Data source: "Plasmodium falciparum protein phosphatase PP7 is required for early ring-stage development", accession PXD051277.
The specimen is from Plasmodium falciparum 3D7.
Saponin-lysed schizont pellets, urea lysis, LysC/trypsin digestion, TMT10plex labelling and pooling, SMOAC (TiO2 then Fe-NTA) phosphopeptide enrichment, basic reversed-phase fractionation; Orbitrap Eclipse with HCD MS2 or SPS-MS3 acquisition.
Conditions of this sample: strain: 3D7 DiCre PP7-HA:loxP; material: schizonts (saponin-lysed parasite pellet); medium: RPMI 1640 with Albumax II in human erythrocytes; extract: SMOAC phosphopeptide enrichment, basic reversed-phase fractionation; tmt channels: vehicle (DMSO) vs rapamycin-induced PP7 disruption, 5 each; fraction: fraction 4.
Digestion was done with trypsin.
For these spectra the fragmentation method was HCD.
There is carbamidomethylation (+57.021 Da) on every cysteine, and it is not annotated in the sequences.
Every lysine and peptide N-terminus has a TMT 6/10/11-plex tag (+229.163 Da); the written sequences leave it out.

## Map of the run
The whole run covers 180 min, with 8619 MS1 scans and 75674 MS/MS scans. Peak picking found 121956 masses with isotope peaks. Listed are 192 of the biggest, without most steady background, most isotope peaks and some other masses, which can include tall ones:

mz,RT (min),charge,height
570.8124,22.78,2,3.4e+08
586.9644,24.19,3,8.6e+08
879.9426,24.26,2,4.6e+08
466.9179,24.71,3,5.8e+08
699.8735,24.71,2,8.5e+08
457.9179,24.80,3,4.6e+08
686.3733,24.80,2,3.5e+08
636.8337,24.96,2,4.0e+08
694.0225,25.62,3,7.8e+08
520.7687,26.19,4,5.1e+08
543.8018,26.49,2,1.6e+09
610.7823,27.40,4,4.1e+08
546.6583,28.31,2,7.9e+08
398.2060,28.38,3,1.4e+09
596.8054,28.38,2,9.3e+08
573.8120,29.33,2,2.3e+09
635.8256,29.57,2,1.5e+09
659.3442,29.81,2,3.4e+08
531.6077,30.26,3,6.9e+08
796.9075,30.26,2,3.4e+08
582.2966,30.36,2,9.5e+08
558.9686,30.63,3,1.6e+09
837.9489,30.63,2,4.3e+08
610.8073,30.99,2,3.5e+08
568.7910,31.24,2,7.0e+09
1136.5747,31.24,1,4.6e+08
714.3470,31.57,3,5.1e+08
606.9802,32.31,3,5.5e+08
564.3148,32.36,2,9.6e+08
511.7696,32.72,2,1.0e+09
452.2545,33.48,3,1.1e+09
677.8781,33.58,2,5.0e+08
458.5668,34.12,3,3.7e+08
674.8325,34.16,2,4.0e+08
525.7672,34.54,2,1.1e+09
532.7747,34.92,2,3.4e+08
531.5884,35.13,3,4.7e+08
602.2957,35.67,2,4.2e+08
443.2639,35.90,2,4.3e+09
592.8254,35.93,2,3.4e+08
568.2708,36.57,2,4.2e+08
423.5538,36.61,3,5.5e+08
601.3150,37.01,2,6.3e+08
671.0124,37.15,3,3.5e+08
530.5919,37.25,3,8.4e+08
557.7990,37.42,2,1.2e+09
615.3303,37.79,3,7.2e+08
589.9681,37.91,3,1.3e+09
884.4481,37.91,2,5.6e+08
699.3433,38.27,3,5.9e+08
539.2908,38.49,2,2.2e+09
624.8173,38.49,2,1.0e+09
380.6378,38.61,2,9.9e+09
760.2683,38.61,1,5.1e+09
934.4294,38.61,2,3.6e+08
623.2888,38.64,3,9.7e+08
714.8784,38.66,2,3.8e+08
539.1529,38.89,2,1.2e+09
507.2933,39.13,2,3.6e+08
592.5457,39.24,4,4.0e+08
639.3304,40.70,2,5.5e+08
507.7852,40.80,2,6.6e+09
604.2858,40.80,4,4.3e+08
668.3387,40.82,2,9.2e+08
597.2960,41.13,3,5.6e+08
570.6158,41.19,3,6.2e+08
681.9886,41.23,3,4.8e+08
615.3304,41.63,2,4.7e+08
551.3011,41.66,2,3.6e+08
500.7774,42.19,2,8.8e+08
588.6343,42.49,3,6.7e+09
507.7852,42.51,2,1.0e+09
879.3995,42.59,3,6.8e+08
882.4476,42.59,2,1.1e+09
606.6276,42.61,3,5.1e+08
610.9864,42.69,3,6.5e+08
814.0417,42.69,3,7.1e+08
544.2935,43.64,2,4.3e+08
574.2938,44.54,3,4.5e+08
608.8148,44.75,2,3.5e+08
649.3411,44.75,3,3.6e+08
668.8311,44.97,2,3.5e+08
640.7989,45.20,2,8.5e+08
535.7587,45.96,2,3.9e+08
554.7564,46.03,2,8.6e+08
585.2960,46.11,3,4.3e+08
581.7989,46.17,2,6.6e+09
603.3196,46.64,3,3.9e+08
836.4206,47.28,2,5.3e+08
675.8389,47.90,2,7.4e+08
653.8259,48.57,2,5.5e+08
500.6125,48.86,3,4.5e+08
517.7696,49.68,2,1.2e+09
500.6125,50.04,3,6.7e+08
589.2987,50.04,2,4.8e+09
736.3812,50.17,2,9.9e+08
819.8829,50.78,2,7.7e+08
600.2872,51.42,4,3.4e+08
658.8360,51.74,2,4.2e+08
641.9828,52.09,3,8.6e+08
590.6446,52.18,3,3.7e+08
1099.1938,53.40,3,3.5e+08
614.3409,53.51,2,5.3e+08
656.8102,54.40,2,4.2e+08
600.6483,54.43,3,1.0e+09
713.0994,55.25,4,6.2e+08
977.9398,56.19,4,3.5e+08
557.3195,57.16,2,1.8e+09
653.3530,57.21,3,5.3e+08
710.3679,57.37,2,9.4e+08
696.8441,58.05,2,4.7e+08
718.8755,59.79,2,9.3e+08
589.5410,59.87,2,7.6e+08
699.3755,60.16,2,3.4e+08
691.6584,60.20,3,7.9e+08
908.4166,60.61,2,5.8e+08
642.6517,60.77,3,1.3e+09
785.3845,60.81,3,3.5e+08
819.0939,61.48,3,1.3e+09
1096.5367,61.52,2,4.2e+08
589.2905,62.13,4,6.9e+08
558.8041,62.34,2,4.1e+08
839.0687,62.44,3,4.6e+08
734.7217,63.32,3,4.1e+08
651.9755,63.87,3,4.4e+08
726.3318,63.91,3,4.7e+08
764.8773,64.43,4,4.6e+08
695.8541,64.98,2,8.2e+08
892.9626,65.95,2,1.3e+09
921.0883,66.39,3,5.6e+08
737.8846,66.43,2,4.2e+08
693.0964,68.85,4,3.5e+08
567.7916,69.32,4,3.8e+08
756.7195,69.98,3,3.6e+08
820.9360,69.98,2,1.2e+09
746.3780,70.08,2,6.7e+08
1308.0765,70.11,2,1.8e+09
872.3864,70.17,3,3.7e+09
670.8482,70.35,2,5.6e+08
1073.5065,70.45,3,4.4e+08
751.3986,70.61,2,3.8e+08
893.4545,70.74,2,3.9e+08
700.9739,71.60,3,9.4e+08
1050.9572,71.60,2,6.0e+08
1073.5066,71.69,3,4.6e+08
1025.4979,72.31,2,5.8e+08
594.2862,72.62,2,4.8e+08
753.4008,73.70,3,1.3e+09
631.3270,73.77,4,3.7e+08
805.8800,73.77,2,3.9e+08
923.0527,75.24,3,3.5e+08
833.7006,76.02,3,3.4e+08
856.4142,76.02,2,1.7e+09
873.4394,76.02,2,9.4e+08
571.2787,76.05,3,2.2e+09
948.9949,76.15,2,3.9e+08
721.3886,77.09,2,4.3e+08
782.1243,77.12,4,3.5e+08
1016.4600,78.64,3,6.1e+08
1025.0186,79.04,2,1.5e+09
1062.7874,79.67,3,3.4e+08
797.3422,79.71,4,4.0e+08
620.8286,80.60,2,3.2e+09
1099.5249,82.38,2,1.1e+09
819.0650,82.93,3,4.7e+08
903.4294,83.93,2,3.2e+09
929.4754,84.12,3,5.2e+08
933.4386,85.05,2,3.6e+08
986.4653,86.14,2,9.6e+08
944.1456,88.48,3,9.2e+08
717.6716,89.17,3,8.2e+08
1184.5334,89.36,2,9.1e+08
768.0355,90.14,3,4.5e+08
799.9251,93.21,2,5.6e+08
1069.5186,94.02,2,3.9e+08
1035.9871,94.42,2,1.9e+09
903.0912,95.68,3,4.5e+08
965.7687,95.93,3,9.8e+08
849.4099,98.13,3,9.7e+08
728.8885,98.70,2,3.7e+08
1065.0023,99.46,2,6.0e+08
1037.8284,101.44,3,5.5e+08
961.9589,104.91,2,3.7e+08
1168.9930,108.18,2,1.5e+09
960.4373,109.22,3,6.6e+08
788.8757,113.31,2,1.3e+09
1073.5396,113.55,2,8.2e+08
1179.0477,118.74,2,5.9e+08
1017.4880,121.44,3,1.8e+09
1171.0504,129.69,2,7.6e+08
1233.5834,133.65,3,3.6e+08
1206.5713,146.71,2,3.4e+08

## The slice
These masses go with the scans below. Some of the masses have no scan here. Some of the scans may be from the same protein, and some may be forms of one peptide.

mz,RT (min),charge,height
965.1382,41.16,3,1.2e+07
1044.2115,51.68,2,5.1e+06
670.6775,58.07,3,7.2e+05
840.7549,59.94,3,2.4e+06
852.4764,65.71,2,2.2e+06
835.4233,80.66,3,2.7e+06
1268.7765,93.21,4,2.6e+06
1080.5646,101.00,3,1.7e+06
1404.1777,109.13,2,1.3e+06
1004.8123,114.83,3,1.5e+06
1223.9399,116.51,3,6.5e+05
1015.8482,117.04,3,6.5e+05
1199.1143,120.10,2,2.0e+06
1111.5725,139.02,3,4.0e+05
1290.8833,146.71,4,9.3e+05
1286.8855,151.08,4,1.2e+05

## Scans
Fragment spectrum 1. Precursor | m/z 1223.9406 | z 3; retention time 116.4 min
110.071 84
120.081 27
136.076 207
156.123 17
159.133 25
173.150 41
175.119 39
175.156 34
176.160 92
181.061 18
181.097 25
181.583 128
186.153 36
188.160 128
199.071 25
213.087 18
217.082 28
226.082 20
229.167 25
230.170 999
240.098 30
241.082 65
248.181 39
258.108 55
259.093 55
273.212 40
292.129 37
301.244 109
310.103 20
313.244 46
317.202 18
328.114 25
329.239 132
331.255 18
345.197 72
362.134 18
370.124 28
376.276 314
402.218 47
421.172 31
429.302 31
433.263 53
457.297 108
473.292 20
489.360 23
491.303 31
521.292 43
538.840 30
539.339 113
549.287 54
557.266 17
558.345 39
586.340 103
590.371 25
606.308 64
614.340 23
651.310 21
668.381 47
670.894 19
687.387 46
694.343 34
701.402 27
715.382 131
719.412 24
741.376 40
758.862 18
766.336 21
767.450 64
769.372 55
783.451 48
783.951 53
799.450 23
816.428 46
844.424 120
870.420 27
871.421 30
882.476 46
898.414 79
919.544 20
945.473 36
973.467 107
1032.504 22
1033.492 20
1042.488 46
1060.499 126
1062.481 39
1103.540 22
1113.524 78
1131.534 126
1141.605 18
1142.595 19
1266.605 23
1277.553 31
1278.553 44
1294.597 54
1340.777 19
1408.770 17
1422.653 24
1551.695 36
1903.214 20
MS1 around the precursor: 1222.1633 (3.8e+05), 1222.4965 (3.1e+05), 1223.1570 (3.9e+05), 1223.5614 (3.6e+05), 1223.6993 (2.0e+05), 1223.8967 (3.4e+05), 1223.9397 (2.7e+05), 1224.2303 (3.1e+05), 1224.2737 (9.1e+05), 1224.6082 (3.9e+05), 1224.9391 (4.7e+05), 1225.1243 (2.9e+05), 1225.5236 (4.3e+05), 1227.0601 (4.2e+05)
Suggested sequence: VQEEEESAYQEIVQDGS[+79.9663]VTKDVEYK
How sure: firm
Fragment annotation:
Imm-Y 136.076
whole tag 230.170
a1 301.244
b1 329.239
y1 376.276
int. YQE 421.172
a2 429.302
b2 457.297
y2 539.339
a3 558.345
b3 586.340
y3 668.381
y7(2+) 670.894
a4 687.387
int. KDVE 701.402
b4 715.382
y4 767.450
y10-H3PO4(2+) 783.451
y10-H3PO4(2+)+i 783.951
a5 816.428
b5 844.424
y5 882.476
y12-NH3(2+) 945.473
b6 973.467
a7 1032.504
b7-H2O 1042.488
b7 1060.499
a8 1103.540
b8-H2O 1113.524
b8 1131.534
a9 1266.605
b9 1294.597
y7 1340.777
b10 1422.653
b11 1551.695

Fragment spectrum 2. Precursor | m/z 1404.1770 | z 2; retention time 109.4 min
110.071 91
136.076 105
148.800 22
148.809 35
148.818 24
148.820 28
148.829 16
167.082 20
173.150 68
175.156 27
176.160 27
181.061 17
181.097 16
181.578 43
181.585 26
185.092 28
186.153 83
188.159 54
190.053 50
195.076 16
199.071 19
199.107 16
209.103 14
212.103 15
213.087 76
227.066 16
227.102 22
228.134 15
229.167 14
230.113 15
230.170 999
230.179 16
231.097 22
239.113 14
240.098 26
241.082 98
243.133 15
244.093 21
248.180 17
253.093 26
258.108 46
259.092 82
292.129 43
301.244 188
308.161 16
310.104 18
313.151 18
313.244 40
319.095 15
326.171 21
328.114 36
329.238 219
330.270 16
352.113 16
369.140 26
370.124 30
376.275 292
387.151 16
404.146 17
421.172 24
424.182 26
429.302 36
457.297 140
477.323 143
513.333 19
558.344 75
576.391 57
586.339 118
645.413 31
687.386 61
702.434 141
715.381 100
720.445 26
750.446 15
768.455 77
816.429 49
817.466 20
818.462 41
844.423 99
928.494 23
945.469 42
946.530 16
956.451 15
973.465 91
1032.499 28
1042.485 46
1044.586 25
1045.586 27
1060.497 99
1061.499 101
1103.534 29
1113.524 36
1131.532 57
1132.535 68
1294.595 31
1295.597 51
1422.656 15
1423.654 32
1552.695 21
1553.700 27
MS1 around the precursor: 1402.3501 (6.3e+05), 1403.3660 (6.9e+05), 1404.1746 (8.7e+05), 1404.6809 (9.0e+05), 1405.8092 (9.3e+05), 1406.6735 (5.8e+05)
Suggested sequence: VQEEEESAYQEIVQDGS[+79.9663]VTK isolated at M+1
How sure: firm
Fragment annotation:
Imm-Y 136.076
whole tag 230.170
a1 301.244
b1 329.238
int. QEE-H2O 369.140
y1 376.275
int. QEE 387.151
int. YQE 421.172
a2 429.302
b2 457.297
y2 477.323
a3 558.344
y3 576.391
b3 586.339
y4-H3PO4 645.413
a4 687.386
y5-H3PO4 702.434
b4 715.381
a5 816.429
y6-H3PO4 817.466
y6-H3PO4+i 818.462
b5 844.423
a6 945.469
b6 973.465
a7 1032.499
b7-H2O 1042.485
y8-H3PO4 1044.586
y8-H3PO4+i 1045.586
b7 1060.497
b7+i 1061.499
a8 1103.534
b8-H2O 1113.524
b8 1131.532
b8+i 1132.535
b9 1294.595
b9+i 1295.597
b10 1422.656
b10+i 1423.654

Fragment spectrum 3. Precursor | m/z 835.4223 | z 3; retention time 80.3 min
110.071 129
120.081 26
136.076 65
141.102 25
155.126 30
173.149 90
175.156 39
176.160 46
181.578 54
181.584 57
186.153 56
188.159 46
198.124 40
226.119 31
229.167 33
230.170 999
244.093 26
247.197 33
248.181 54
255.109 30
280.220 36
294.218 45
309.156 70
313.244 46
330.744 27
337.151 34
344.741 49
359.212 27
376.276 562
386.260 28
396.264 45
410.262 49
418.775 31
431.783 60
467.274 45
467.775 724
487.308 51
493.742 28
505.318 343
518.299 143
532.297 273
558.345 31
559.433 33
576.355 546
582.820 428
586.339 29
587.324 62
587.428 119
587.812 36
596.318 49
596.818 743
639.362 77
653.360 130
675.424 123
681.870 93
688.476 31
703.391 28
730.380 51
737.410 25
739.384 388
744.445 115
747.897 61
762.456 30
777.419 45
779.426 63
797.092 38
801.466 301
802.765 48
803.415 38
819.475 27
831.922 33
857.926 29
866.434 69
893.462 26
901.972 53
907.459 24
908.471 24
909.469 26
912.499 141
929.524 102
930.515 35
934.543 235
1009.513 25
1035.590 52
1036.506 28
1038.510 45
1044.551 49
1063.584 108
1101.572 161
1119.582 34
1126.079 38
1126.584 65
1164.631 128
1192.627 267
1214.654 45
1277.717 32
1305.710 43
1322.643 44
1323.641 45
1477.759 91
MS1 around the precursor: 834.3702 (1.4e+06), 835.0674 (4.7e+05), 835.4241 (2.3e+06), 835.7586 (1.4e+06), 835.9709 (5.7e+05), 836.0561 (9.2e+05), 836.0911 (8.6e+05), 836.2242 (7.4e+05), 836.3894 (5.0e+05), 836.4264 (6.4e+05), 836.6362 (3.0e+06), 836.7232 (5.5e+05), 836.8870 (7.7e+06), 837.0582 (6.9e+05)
Suggested sequence: KTMDEEIGDQGS[+79.9663]VAEK
How sure: firm
Fragment annotation:
whole tag 230.170
int. DQ 244.093
b1(2+) 294.218
b2(2+) 344.741
y1 376.276
b3(2+) 410.262
b4(2+) 467.775
y2-H2O 487.308
y2 505.318
b5(2+) 532.297
y3-H2O 558.345
a1 559.433
y3 576.355
b1 587.428
b6-H2O(2+) 587.812
b6(2+) 596.818
b7(2+) 653.360
y4 675.424
b8(2+) 681.870
b2 688.476
b9-H2O(2+) 730.380
b9(2+) 739.384
y5-H3PO4 744.445
y6-H3PO4 801.466
precursor-H3PO4(3+) 802.765
b10(2+) 803.415
b11(2+) 831.922
b12-H3PO4(2+) 866.434
y7-H3PO4 929.524
b4 934.543
a5 1035.590
y8-H3PO4 1044.551
b5 1063.584
y9-H3PO4 1101.572
a6 1164.631
b6 1192.627
y10-H3PO4 1214.654
a7 1277.717
b7 1305.710
b9 1477.759

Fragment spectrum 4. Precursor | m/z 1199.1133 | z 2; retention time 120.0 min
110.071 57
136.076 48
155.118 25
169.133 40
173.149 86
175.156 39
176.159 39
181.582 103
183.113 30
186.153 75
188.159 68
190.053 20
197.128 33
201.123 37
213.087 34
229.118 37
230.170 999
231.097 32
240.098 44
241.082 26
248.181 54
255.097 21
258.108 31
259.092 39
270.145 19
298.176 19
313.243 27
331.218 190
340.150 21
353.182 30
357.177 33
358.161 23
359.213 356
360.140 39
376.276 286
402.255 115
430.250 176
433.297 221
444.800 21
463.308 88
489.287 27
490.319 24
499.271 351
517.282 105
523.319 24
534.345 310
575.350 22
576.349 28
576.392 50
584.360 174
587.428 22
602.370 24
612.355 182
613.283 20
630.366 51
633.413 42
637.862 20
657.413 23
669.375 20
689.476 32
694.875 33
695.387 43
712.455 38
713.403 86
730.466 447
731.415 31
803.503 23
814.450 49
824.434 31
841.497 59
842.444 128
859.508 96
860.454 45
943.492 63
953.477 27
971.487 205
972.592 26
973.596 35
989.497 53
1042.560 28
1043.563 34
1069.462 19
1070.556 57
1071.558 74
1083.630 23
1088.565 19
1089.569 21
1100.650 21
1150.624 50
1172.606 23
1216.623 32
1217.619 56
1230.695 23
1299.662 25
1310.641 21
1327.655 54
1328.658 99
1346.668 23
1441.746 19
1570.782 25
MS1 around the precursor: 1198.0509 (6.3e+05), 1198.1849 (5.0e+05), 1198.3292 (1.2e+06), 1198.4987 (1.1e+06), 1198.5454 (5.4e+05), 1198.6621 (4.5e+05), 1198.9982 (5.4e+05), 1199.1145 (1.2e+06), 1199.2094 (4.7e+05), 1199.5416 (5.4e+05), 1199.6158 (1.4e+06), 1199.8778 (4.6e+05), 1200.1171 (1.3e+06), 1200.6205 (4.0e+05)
Suggested sequence: EASIT[+79.9663]EEVEQIEPVTGK
How sure: firm
Fragment annotation:
int. PV-CO 169.133
int. SI-H2O 183.113
int. PV 197.128
int. SI 201.123
int. EV 229.118
whole tag 230.170
int. EE-CO 231.097
int. EQ-H2O 240.098
int. EE-H2O 241.082
int. EQ 258.108
int. EE 259.092
int. PVT 298.176
a1 331.218
int. EEV-H2O 340.150
int. VEQ 357.177
int. EEV 358.161
b1 359.213
y1 376.276
a2 402.255
b2 430.250
y2 433.297
a3 489.287
b3-H2O 499.271
b3 517.282
y3 534.345
a4 602.370
b4-H2O 612.355
b4 630.366
y4 633.413
y5-H2O 712.455
b5-H3PO4 713.403
y5 730.466
y6-H2O 841.497
b6-H3PO4 842.444
y6 859.508
b7-H3PO4 971.487
y7 972.592
b7 1069.462
b8-H3PO4 1070.556
b8-H3PO4+i 1071.558
y8-NH3 1083.630
y8 1100.650
b10-H3PO4 1327.655

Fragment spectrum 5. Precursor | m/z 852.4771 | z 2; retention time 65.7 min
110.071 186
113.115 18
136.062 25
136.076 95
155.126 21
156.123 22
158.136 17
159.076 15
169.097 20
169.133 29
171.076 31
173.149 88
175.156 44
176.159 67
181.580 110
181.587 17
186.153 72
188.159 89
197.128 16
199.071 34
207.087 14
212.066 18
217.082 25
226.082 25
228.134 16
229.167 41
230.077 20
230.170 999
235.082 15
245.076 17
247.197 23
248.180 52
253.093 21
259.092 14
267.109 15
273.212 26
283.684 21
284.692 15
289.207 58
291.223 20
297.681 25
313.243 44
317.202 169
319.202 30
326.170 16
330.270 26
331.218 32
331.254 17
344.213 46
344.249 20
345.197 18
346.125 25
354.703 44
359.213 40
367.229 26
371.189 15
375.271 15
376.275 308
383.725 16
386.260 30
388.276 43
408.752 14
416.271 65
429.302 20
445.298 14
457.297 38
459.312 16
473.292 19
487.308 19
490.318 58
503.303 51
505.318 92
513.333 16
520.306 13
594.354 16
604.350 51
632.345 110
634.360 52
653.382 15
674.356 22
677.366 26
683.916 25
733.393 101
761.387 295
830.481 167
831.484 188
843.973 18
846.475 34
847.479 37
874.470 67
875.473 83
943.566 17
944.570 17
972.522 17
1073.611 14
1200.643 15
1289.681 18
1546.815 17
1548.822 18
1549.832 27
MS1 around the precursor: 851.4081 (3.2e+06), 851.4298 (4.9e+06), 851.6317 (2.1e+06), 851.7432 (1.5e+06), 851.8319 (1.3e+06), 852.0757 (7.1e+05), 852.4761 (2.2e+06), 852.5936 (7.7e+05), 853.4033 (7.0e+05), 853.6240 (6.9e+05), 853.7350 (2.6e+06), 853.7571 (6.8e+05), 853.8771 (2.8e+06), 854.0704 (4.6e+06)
Suggested sequence: SVSEEIPVEEK
How sure: firm
Fragment annotation:
whole tag 230.170
a1 289.207
b1 317.202
int. PVE 326.170
int. SEE 346.125
y1 376.275
a2 388.276
b2 416.271
y2-H2O 487.308
b3 503.303
y2 505.318
a4 604.350
b4 632.345
y3 634.360
a5 733.393
b5 761.387
y5 830.481
a6 846.475
b6 874.470
y6 943.566
y6+i 944.570

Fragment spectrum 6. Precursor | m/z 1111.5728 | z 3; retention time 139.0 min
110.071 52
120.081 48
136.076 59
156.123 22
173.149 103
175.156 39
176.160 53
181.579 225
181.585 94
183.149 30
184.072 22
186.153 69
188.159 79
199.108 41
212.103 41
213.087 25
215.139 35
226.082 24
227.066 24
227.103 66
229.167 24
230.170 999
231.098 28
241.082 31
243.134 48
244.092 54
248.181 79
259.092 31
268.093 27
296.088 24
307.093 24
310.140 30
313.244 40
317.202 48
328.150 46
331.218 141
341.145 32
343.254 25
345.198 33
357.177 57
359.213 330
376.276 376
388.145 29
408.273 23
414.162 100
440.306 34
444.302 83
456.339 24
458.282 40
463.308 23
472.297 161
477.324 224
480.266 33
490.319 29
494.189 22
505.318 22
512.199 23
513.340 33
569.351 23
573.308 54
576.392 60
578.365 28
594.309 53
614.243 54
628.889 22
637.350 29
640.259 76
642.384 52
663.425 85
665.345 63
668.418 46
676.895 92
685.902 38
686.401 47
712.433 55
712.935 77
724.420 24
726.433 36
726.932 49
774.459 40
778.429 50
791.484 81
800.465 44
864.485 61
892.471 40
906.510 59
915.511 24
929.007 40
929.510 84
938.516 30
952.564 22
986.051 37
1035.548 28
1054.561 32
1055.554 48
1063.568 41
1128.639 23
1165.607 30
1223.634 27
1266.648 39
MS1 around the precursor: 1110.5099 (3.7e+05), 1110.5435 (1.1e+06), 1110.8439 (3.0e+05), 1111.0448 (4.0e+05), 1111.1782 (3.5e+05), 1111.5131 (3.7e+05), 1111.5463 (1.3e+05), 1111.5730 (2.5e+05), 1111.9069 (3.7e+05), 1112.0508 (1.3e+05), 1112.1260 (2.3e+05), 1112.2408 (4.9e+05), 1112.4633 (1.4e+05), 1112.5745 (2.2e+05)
Suggested sequence: ELPVKEES[+79.9663]VFEELTEEDQSVTK
How sure: firm
Fragment annotation:
Imm-F 120.081
whole tag 230.170
a1 331.218
b1 359.213
y1 376.276
a2 444.302
b2 472.297
y2 477.324
b5(2+) 513.340
b3 569.351
y3 576.392
b7(2+) 642.384
y4 663.425
b4 668.418
b8-H3PO4(2+) 676.895
b9-H3PO4(2+) 726.433
b9-H3PO4(2+)+i 726.932
y5-NH3 774.459
y5 791.484
b11-H3PO4(2+) 864.485
y6 906.510
b12-H3PO4(2+) 929.007
b12-H3PO4(2+)+i 929.510
y7 1035.548

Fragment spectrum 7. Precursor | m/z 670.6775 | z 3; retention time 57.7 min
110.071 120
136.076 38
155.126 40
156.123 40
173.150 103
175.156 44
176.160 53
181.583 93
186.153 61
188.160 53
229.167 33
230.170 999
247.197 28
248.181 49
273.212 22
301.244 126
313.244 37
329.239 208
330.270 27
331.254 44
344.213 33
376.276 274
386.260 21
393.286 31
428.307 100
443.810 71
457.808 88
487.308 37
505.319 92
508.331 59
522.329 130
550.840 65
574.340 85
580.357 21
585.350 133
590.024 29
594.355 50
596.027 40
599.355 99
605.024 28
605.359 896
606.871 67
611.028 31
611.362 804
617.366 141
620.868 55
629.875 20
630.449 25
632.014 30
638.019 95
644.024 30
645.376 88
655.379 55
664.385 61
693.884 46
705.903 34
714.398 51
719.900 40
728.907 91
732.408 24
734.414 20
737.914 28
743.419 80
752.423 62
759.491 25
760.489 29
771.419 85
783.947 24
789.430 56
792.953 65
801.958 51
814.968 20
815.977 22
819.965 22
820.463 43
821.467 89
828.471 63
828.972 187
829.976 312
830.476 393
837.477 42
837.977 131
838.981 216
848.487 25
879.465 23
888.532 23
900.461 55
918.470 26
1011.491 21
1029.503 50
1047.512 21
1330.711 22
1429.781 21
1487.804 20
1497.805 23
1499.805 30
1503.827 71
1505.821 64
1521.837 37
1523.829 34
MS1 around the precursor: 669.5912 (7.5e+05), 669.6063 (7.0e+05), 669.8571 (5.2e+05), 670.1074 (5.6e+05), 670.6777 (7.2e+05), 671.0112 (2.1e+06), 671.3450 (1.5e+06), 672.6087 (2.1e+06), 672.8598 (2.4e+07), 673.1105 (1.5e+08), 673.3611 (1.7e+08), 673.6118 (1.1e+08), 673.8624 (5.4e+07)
Suggested sequence: VVKEEGS[+79.9663]AS[+79.9663]EK
How sure: firm
Fragment annotation:
whole tag 230.170
a1 301.244
b1 329.239
y1 376.276
b3(2+) 393.286
b2 428.307
b4(2+) 457.808
y2-H2O 487.308
y2 505.319
b5(2+) 522.329
b6(2+) 550.840
y3-H3PO4 574.340
b7-H3PO4(2+) 585.350
b8-H3PO4(2+) 620.868
precursor-H3PO4(3+) 638.019
y4-H3PO4 645.376

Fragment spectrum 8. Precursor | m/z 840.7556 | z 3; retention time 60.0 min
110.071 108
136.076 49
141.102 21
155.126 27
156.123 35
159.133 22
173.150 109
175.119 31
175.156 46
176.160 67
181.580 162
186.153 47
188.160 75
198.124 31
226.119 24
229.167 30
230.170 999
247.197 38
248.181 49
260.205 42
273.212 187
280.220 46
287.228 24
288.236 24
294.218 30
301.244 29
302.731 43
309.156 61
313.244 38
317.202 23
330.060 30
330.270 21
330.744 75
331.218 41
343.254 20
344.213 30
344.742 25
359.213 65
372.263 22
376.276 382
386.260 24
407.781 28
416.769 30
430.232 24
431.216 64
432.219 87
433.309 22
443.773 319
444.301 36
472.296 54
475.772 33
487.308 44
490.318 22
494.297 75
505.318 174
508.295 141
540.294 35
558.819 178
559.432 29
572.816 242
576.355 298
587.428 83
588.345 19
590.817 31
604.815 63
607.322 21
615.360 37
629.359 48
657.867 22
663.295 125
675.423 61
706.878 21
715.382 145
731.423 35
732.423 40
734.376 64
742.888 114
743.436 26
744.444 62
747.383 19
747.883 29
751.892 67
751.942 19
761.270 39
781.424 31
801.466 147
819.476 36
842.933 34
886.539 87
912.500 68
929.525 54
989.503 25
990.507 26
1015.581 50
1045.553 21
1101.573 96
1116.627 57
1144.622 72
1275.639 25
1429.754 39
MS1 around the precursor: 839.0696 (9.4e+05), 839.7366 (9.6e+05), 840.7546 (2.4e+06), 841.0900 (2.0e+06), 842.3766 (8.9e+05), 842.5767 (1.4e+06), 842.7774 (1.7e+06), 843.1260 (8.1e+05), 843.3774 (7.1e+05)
Against scan 3, this peptide measures about 16.00 Da heavier. Recurring here: scan 3's b1, b1(2+), b2(2+), y1, y2, y3 and y4. Moved by the same mass, divided by the ion's charge: that scan's b4(2+) to 475.772, b5(2+) to 540.294, b6(2+) to 604.815, b9(2+) to 747.383.
Suggested sequence: KTM[+15.9949]DEEIGDQGS[+79.9663]VAEK
How sure: firm
Fragment annotation:
whole tag 230.170
b1(2+) 294.218
b2(2+) 344.742
y1 376.276
b4(2+) 475.772
y2-H2O 487.308
y2 505.318
b5(2+) 540.294
a1 559.432
y3 576.355
b1 587.428
b6(2+) 604.815
y4 675.423
y5-H3PO4 744.444
b9(2+) 747.383
b9(2+)+i 747.883
y6-H3PO4 801.466
b4-CH4SO 886.539
y7-H3PO4 929.525
b5-CH4SO 1015.581
y9-H3PO4 1101.573
b6-CH4SO 1144.622
b9-CH4SO 1429.754

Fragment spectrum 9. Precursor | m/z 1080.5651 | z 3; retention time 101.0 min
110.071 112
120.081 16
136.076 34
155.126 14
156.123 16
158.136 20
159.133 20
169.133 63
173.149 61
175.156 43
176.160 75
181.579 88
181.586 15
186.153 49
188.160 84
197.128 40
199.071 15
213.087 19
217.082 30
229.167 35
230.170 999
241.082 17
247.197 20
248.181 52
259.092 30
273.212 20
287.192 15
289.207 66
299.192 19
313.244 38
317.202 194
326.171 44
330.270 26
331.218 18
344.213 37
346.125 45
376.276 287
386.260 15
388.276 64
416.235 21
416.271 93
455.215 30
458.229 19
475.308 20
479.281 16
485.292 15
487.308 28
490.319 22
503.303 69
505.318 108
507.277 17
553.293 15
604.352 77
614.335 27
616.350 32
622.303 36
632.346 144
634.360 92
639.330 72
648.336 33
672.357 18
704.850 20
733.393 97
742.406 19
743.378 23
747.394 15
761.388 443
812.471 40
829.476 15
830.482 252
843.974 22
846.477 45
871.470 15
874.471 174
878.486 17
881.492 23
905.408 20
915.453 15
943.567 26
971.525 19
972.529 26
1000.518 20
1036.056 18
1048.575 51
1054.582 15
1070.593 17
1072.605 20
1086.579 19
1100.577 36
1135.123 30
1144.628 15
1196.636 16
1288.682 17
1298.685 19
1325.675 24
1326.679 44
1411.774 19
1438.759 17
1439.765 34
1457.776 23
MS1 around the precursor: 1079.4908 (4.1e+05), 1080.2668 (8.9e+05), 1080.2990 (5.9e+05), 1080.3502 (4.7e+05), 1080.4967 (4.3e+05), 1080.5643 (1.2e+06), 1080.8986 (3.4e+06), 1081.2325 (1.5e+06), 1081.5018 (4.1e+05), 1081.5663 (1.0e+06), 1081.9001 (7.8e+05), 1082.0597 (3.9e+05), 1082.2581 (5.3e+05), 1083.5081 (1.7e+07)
Compared with scan 5, the neutral mass is about 1535.73 Da heavier. The peaks in common include that scan's b4, b5, b6, y1, y2, y3, y5 and y6.
Suggested sequence: SVSEEIPVEEKS[+79.9663]VSEEIPVEEK
How sure: good
Next best: SVSEEIPVEEKSVS[+79.9663]EEIPVEEK (speculative)
The fragments leave the site open.
Fragment annotation (top candidate):
int. PV-CO 169.133
int. PV 197.128
int. SE-H2O 199.071
int. SE 217.082
whole tag 230.170
int. EE-H2O 241.082
int. EE 259.092
a1 289.207
b1 317.202
int. PVE 326.171
int. SEE 346.125
y1 376.276
a2 388.276
b2 416.271
int. PVEE 455.215
a3 475.308
b3-H2O 485.292
y2-H2O 487.308
b3 503.303
y2 505.318
a4 604.352
b4-H2O 614.335
y3-H2O 616.350
b4 632.346
y3 634.360
a5 733.393
b5-H2O 743.378
b5 761.388
y5-H2O 812.471
y5 830.482
a6 846.477
b6 874.471
y6 943.567
b7 971.525
b8 1070.593
y7 1072.605
y9 1288.682

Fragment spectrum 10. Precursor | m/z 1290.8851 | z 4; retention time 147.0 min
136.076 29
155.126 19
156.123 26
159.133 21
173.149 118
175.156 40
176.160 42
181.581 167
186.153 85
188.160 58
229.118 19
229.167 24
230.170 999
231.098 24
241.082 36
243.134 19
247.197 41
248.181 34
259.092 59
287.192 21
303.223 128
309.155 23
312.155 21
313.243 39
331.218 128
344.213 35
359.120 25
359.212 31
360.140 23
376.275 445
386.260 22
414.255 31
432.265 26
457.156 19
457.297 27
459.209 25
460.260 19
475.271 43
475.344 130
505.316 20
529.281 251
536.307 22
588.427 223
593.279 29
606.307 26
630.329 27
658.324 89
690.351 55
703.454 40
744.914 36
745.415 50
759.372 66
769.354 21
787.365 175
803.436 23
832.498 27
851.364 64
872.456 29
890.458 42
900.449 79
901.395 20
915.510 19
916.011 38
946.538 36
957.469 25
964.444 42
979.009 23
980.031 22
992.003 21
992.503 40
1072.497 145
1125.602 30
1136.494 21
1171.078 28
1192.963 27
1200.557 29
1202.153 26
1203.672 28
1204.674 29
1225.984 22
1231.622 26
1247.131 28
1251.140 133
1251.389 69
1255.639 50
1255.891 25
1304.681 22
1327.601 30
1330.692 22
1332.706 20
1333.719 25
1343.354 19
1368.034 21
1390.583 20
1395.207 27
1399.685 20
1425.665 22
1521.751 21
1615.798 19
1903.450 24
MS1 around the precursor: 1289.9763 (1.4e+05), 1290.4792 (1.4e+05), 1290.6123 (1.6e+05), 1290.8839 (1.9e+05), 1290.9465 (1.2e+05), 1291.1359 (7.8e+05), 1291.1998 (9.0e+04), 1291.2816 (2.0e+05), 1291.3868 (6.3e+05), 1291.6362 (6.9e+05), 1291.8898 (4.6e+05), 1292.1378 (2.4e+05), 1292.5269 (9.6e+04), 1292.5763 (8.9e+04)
Suggested sequence: TM[+15.9949]DEEIGDQGS[+79.9663]VAEKVEEEELVTEEVIEREGSINEDIVK
How sure: fair
Next best: TM[+15.9949]DEEIGDQGSVAEKVEEEELVT[+79.9663]EEVIEREGSINEDIVK (speculative)
The fragments leave the site open.
Fragment annotation (top candidate):
whole tag 230.170
a1 303.223
b1 331.218
int. NED 359.120
int. TEE 360.140
y1 376.275
b2-CH4SO 414.255
int. VTEE 459.209
y2 475.344
b3-CH4SO 529.281
y3 588.427
b3 593.279
b4-CH4SO 658.324
y4 703.454
y11(2+) 744.914
y11(2+)+i 745.415
b5-CH4SO 787.365
y5 832.498
b5 851.364
b6-CH4SO 900.449
y14(2+) 915.510
y14(2+)+i 916.011
y6 946.538
b7-CH4SO 957.469
b6 964.444
y15(2+) 980.031
b8-CH4SO 1072.497
b8 1136.494
b9-CH4SO 1200.557
y9 1203.672
y9+i 1204.674
y33(3+) 1399.685

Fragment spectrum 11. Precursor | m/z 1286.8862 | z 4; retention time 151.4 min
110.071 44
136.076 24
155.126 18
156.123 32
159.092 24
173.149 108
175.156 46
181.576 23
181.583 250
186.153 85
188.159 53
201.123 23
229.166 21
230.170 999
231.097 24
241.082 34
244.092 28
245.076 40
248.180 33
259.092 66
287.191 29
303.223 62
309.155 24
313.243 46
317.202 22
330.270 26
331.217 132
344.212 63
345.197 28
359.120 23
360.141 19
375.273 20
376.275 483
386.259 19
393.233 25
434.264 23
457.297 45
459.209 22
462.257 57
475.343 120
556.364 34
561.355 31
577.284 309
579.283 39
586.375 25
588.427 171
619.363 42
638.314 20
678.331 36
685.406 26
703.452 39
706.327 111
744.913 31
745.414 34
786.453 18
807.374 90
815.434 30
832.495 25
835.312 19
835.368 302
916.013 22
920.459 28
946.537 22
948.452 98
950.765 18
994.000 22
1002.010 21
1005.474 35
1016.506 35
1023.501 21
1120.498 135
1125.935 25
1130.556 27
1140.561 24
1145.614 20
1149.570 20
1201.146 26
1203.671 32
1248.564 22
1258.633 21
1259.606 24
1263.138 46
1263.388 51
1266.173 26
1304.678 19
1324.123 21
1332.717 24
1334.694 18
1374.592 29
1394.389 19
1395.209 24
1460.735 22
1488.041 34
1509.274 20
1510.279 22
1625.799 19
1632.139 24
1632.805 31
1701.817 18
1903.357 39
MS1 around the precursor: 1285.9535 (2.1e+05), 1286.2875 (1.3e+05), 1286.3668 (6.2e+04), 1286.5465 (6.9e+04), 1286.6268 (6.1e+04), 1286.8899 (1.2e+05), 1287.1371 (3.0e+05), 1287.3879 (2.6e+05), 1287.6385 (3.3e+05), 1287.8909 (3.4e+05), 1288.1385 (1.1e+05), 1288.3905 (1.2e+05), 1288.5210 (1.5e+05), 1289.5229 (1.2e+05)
Suggested sequence: TMDEEIGDQGS[+79.9663]VAEKVEEEELVTEEVIEREGSINEDIVK
How sure: good
Next best: TMDEEIGDQGSVAEKVEEEELVT[+79.9663]EEVIEREGSINEDIVK (speculative)
The fragments leave the site open.
Fragment annotation (top candidate):
whole tag 230.170
a1 303.223
b1 331.217
int. NED 359.120
int. TEE 360.141
y1 376.275
a2 434.264
int. VTEE 459.209
b2 462.257
y2 475.343
b3 577.284
int. EKV 586.375
y3 588.427
a4 678.331
y4 703.452
b4 706.327
y11(2+) 744.913
y11(2+)+i 745.414
a5 807.374
y5 832.495
b5 835.368
a6 920.459
y6 946.537
b6 948.452
b7 1005.474
b8 1120.498
y19(2+) 1201.146
y9 1203.671
b9 1248.564
y10 1332.717
b11-H3PO4 1374.592

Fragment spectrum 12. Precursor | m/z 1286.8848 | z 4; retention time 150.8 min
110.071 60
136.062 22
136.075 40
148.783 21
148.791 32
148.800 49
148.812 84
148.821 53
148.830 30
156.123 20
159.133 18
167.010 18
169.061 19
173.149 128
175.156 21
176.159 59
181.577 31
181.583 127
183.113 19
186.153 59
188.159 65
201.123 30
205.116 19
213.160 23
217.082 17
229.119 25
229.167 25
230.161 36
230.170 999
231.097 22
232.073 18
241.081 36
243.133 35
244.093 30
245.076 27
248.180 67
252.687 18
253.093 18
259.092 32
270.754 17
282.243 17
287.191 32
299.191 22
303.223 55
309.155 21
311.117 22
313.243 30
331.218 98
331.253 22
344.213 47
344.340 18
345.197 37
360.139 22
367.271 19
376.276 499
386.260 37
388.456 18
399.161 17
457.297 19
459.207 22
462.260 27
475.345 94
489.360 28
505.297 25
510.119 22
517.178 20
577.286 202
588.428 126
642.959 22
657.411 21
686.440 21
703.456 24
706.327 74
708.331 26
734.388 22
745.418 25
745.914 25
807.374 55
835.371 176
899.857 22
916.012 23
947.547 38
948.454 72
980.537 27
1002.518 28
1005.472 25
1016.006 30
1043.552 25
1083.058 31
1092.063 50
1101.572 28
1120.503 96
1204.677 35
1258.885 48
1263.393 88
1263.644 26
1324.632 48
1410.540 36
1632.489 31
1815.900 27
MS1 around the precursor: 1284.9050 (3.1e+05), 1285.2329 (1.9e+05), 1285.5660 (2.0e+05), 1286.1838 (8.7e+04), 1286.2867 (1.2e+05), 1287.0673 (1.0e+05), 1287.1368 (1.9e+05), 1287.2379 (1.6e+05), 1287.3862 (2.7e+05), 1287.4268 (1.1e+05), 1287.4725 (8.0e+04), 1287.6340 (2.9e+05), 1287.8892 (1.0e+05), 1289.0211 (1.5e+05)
The same precursor as scan 11. The peaks in common include that scan's b5, b6, b7, b8, y1, y2, y3 and y4.
Suggested sequence: TMDEEIGDQGS[+79.9663]VAEKVEEEELVTEEVIEREGSINEDIVK
How sure: tentative
Next best: TMDEEIGDQGSVAEKVEEEELVTEEVIEREGS[+79.9663]INEDIVK (speculative); TMDEEIGDQGSVAEKVEEEELVT[+79.9663]EEVIEREGSINEDIVK (speculative)
The fragments leave the site open.
Fragment annotation (top candidate):
whole tag 230.170
a1 303.223
b1 331.218
int. TEE 360.139
y1 376.276
int. VTEE 459.207
b2 462.260
y2 475.345
int. EEEE 517.178
b3 577.286
y3 588.428
int. VAEK 657.411
y4 703.456
b4 706.327
a5 807.374
b5 835.371
b6 948.454
b7 1005.472
b15-H3PO4(2+) 1016.006
b8 1120.503

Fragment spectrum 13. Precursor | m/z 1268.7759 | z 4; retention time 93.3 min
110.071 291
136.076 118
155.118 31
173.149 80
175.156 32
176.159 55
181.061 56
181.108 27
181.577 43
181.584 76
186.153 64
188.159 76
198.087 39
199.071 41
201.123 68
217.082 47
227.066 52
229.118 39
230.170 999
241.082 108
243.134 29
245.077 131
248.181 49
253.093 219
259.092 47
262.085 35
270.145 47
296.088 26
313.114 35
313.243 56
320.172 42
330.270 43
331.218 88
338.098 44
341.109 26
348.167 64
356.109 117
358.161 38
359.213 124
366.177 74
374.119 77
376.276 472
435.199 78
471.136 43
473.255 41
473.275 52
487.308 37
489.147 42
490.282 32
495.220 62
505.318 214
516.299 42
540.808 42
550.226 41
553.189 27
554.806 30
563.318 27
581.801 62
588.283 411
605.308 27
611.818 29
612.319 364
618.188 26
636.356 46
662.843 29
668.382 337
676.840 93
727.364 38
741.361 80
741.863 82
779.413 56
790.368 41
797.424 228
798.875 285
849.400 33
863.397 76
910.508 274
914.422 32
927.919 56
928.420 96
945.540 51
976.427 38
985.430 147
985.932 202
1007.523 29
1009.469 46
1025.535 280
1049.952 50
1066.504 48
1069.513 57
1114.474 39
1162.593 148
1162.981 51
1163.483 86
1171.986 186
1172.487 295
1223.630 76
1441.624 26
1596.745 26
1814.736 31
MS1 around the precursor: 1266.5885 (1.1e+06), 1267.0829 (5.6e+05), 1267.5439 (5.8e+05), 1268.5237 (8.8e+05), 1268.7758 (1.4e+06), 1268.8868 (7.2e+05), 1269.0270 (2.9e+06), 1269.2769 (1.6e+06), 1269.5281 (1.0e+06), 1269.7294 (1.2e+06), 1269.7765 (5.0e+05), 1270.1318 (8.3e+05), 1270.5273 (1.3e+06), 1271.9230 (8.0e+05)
Suggested sequence: none found

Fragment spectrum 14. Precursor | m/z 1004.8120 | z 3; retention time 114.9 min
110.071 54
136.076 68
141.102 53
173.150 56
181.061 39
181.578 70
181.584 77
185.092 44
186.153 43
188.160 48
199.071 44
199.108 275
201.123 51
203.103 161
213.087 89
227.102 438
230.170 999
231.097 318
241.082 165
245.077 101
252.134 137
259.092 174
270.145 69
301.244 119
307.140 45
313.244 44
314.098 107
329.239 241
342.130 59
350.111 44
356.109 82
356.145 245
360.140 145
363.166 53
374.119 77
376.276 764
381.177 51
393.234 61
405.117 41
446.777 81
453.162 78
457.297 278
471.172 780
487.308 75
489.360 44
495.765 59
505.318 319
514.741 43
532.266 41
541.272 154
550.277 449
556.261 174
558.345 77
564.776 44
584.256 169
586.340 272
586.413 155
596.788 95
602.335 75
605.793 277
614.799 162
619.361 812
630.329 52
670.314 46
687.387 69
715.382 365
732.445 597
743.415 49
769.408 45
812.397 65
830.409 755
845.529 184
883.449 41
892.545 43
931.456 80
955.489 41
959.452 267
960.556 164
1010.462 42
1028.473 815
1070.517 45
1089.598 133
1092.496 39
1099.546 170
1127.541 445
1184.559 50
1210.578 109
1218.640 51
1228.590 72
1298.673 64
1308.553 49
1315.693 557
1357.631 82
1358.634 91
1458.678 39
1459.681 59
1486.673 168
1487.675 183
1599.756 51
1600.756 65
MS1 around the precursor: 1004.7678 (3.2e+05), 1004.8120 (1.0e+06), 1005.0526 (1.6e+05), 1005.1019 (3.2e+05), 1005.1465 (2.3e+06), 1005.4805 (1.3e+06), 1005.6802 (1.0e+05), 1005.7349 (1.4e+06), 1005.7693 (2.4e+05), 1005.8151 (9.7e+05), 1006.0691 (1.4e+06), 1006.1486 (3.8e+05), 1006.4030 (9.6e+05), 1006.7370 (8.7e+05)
Suggested sequence: VQEEDES[+79.9663]VTEELPEEDIINEK
How sure: firm
Fragment annotation:
int. PE-CO 199.108
int. VT 201.123
int. TE-CO 203.103
int. TE-H2O 213.087
int. PE 227.102
whole tag 230.170
int. TE 231.097
int. EE-H2O 241.082
int. ED 245.077
int. EE 259.092
a1 301.244
b1 329.239
int. TEE-H2O 342.130
int. EED-H2O 356.109
int. PEE 356.145
int. TEE 360.140
int. EED 374.119
y1 376.276
b2 457.297
int. PEED 471.172
y2-H2O 487.308
y2 505.318
a3 558.345
int. PEEDI 584.256
b3 586.340
y3-NH3 602.335
y3 619.361
a4 687.387
b4 715.382
y4 732.445
b5-H2O 812.397
b5 830.409
y5 845.529
a6 931.456
b6 959.452
y6 960.556
b7-H3PO4 1028.473
y7 1089.598
b8-H3PO4 1127.541
y8 1218.640
b9-H3PO4 1228.590
y9-NH3 1298.673
b9-H2O 1308.553
y9 1315.693
b10-H3PO4 1357.631
b10-H3PO4+i 1358.634
b11-H3PO4 1486.673
b11-H3PO4+i 1487.675
b12-H3PO4 1599.756
b12-H3PO4+i 1600.756

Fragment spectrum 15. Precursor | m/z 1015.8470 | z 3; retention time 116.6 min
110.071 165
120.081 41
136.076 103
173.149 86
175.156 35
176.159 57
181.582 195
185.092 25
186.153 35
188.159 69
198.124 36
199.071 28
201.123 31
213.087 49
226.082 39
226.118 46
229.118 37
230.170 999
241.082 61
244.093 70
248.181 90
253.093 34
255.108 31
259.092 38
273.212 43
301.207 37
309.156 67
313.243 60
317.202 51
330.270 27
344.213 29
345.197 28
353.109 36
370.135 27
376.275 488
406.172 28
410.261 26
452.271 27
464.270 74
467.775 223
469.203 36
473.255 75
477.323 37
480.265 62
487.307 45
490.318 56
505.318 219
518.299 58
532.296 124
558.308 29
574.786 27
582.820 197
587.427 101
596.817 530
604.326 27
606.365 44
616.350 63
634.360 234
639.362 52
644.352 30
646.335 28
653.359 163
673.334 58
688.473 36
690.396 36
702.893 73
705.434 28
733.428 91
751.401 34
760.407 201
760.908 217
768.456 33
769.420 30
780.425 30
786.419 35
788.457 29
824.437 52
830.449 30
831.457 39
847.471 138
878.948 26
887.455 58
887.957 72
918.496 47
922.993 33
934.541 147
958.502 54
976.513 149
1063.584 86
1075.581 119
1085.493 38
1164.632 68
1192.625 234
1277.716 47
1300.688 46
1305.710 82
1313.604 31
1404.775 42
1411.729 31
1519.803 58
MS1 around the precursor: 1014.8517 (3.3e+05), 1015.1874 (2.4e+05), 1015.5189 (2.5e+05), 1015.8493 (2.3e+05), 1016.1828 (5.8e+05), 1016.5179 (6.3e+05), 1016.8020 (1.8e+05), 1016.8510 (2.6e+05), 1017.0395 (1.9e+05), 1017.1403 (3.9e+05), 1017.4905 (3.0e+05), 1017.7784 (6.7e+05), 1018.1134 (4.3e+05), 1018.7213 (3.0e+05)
Suggested sequence: KTMDEEIVDQGS[+79.9663]VVENVEEK
How sure: firm
Fragment annotation:
int. VE-CO 201.123
int. VE 229.118
whole tag 230.170
int. EE-H2O 241.082
int. DQ 244.093
int. EE 259.092
y1 376.275
b3(2+) 410.261
b4(2+) 467.775
y2-H2O 487.307
y2 505.318
b5(2+) 532.296
b1 587.427
b6(2+) 596.817
y3-H2O 616.350
y3 634.360
b7-H2O(2+) 644.352
b7(2+) 653.359
b2 688.473
b8(2+) 702.893
y4 733.428
b9-H2O(2+) 751.401
b9(2+) 760.407
b9(2+)+i 760.908
b10(2+) 824.437
y5-NH3 830.449
y5 847.471
b12-H3PO4(2+) 887.455
b12-H3PO4(2+)+i 887.957
b4 934.541
y6-H2O 958.502
y6 976.513
b5 1063.584
y7 1075.581
a6 1164.632
b6 1192.625
a7 1277.716
y10-H3PO4 1300.688
b7 1305.710
b8 1404.775
b9 1519.803

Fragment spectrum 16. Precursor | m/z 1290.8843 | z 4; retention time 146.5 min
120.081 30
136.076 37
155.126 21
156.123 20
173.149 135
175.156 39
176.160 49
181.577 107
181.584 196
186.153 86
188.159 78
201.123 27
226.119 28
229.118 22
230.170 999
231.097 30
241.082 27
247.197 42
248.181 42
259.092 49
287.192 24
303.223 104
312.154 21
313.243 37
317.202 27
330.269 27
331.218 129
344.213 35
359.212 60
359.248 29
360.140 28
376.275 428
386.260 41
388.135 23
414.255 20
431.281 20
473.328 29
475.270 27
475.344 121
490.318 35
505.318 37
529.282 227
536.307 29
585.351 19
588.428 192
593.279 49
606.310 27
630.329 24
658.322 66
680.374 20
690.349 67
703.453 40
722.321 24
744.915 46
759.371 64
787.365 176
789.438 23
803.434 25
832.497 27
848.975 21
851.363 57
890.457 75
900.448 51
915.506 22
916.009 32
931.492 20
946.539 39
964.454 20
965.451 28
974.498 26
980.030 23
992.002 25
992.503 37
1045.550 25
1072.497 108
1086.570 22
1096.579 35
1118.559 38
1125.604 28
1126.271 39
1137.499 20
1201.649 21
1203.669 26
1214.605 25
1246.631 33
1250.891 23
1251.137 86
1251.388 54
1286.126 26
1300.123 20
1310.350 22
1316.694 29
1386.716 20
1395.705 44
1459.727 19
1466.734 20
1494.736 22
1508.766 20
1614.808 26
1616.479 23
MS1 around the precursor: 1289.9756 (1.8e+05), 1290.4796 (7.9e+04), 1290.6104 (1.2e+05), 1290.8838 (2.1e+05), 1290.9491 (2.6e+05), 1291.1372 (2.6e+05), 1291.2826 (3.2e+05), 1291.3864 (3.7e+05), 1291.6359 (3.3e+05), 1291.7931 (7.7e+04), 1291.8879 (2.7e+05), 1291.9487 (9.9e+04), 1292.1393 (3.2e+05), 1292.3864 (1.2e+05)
Compared with scan 11, the neutral mass is about 15.99 Da heavier. The peaks in common include that scan's y1, y2, y3, y4, y5, y6, y9 and y11(2+). Shifted by that mass: scan 11's b3 to 593.279, b4 to 722.321, b5 to 851.363, b6 to 964.454.
Suggested sequence: TM[+15.9949]DEEIGDQGS[+79.9663]VAEKVEEEELVTEEVIEREGSINEDIVK
How sure: fair
Next best: TM[+15.9949]DEEIGDQGSVAEKVEEEELVT[+79.9663]EEVIEREGSINEDIVK (speculative)
The fragments leave the site open.
Fragment annotation (top candidate):
whole tag 230.170
a1 303.223
b1 331.218
y1-NH3 359.248
int. TEE 360.140
y1 376.275
int. EEE 388.135
b2-CH4SO 414.255
y2 475.344
b3-CH4SO 529.282
y3 588.428
b3 593.279
b4-CH4SO 658.322
y4 703.453
b4 722.321
y11(2+) 744.915
b5-CH4SO 787.365
y5 832.497
b5 851.363
b6-CH4SO 900.448
y14(2+) 915.506
y14(2+)+i 916.009
y6 946.539
b6 964.454
y15(2+) 980.030
b8-CH4SO 1072.497
y17-NH3(2+) 1086.570
y9 1203.669
y24(2+) 1508.766

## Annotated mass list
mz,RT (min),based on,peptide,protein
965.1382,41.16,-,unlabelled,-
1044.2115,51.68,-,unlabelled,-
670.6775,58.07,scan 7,VVKEEGS[+79.9663]AS[+79.9663]EK,"Antigen 332, DBL-like protein (Q8IHN4)"
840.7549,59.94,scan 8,KTM[+15.9949]DEEIGDQGS[+79.9663]VAEK,"Antigen 332, DBL-like protein (Q8IHN4)"
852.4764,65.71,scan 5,SVSEEIPVEEK,"Antigen 332, DBL-like protein (Q8IHN4)"
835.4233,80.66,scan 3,KTMDEEIGDQGS[+79.9663]VAEK,"Antigen 332, DBL-like protein (Q8IHN4)"
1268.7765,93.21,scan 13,unlabelled,-
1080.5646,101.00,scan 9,SVSEEIPVEEKS[+79.9663]VSEEIPVEEK (site uncertain),"Antigen 332, DBL-like protein (Q8IHN4)"
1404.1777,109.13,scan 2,VQEEEESAYQEIVQDGS[+79.9663]VTK isolated at M+1,"Antigen 332, DBL-like protein (Q8IHN4)"
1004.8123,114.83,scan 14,VQEEDES[+79.9663]VTEELPEEDIINEK,"Antigen 332, DBL-like protein (Q8IHN4)"
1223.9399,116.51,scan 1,VQEEEESAYQEIVQDGS[+79.9663]VTKDVEYK,"Antigen 332, DBL-like protein (Q8IHN4)"
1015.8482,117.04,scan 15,KTMDEEIVDQGS[+79.9663]VVENVEEK,"Antigen 332, DBL-like protein (Q8IHN4)"
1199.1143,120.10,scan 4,EASIT[+79.9663]EEVEQIEPVTGK,"Antigen 332, DBL-like protein (Q8IHN4)"
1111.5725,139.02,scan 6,ELPVKEES[+79.9663]VFEELTEEDQSVTK,"Antigen 332, DBL-like protein (Q8IHN4)"
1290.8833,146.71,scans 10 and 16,TM[+15.9949]DEEIGDQGS[+79.9663]VAEKVEEEELVTEEVIEREGSINEDIVK (site uncertain),"Antigen 332, DBL-like protein (Q8IHN4)"
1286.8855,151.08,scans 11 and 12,TMDEEIGDQGS[+79.9663]VAEKVEEEELVTEEVIEREGSINEDIVK (site uncertain),"Antigen 332, DBL-like protein (Q8IHN4)"

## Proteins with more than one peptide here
- Scans 1, 2, 3, 4, 5, 6, 7, 8, 9, 10, 11, 12, 14, 15 and 16: 11 peptides of Antigen 332, DBL-like protein (PF3D7_1149000, Q8IHN4). These scans cover residues 757-778, 963-1008, 1047-1068, 1143-1153 and 1327-1403 of its 6093 residues.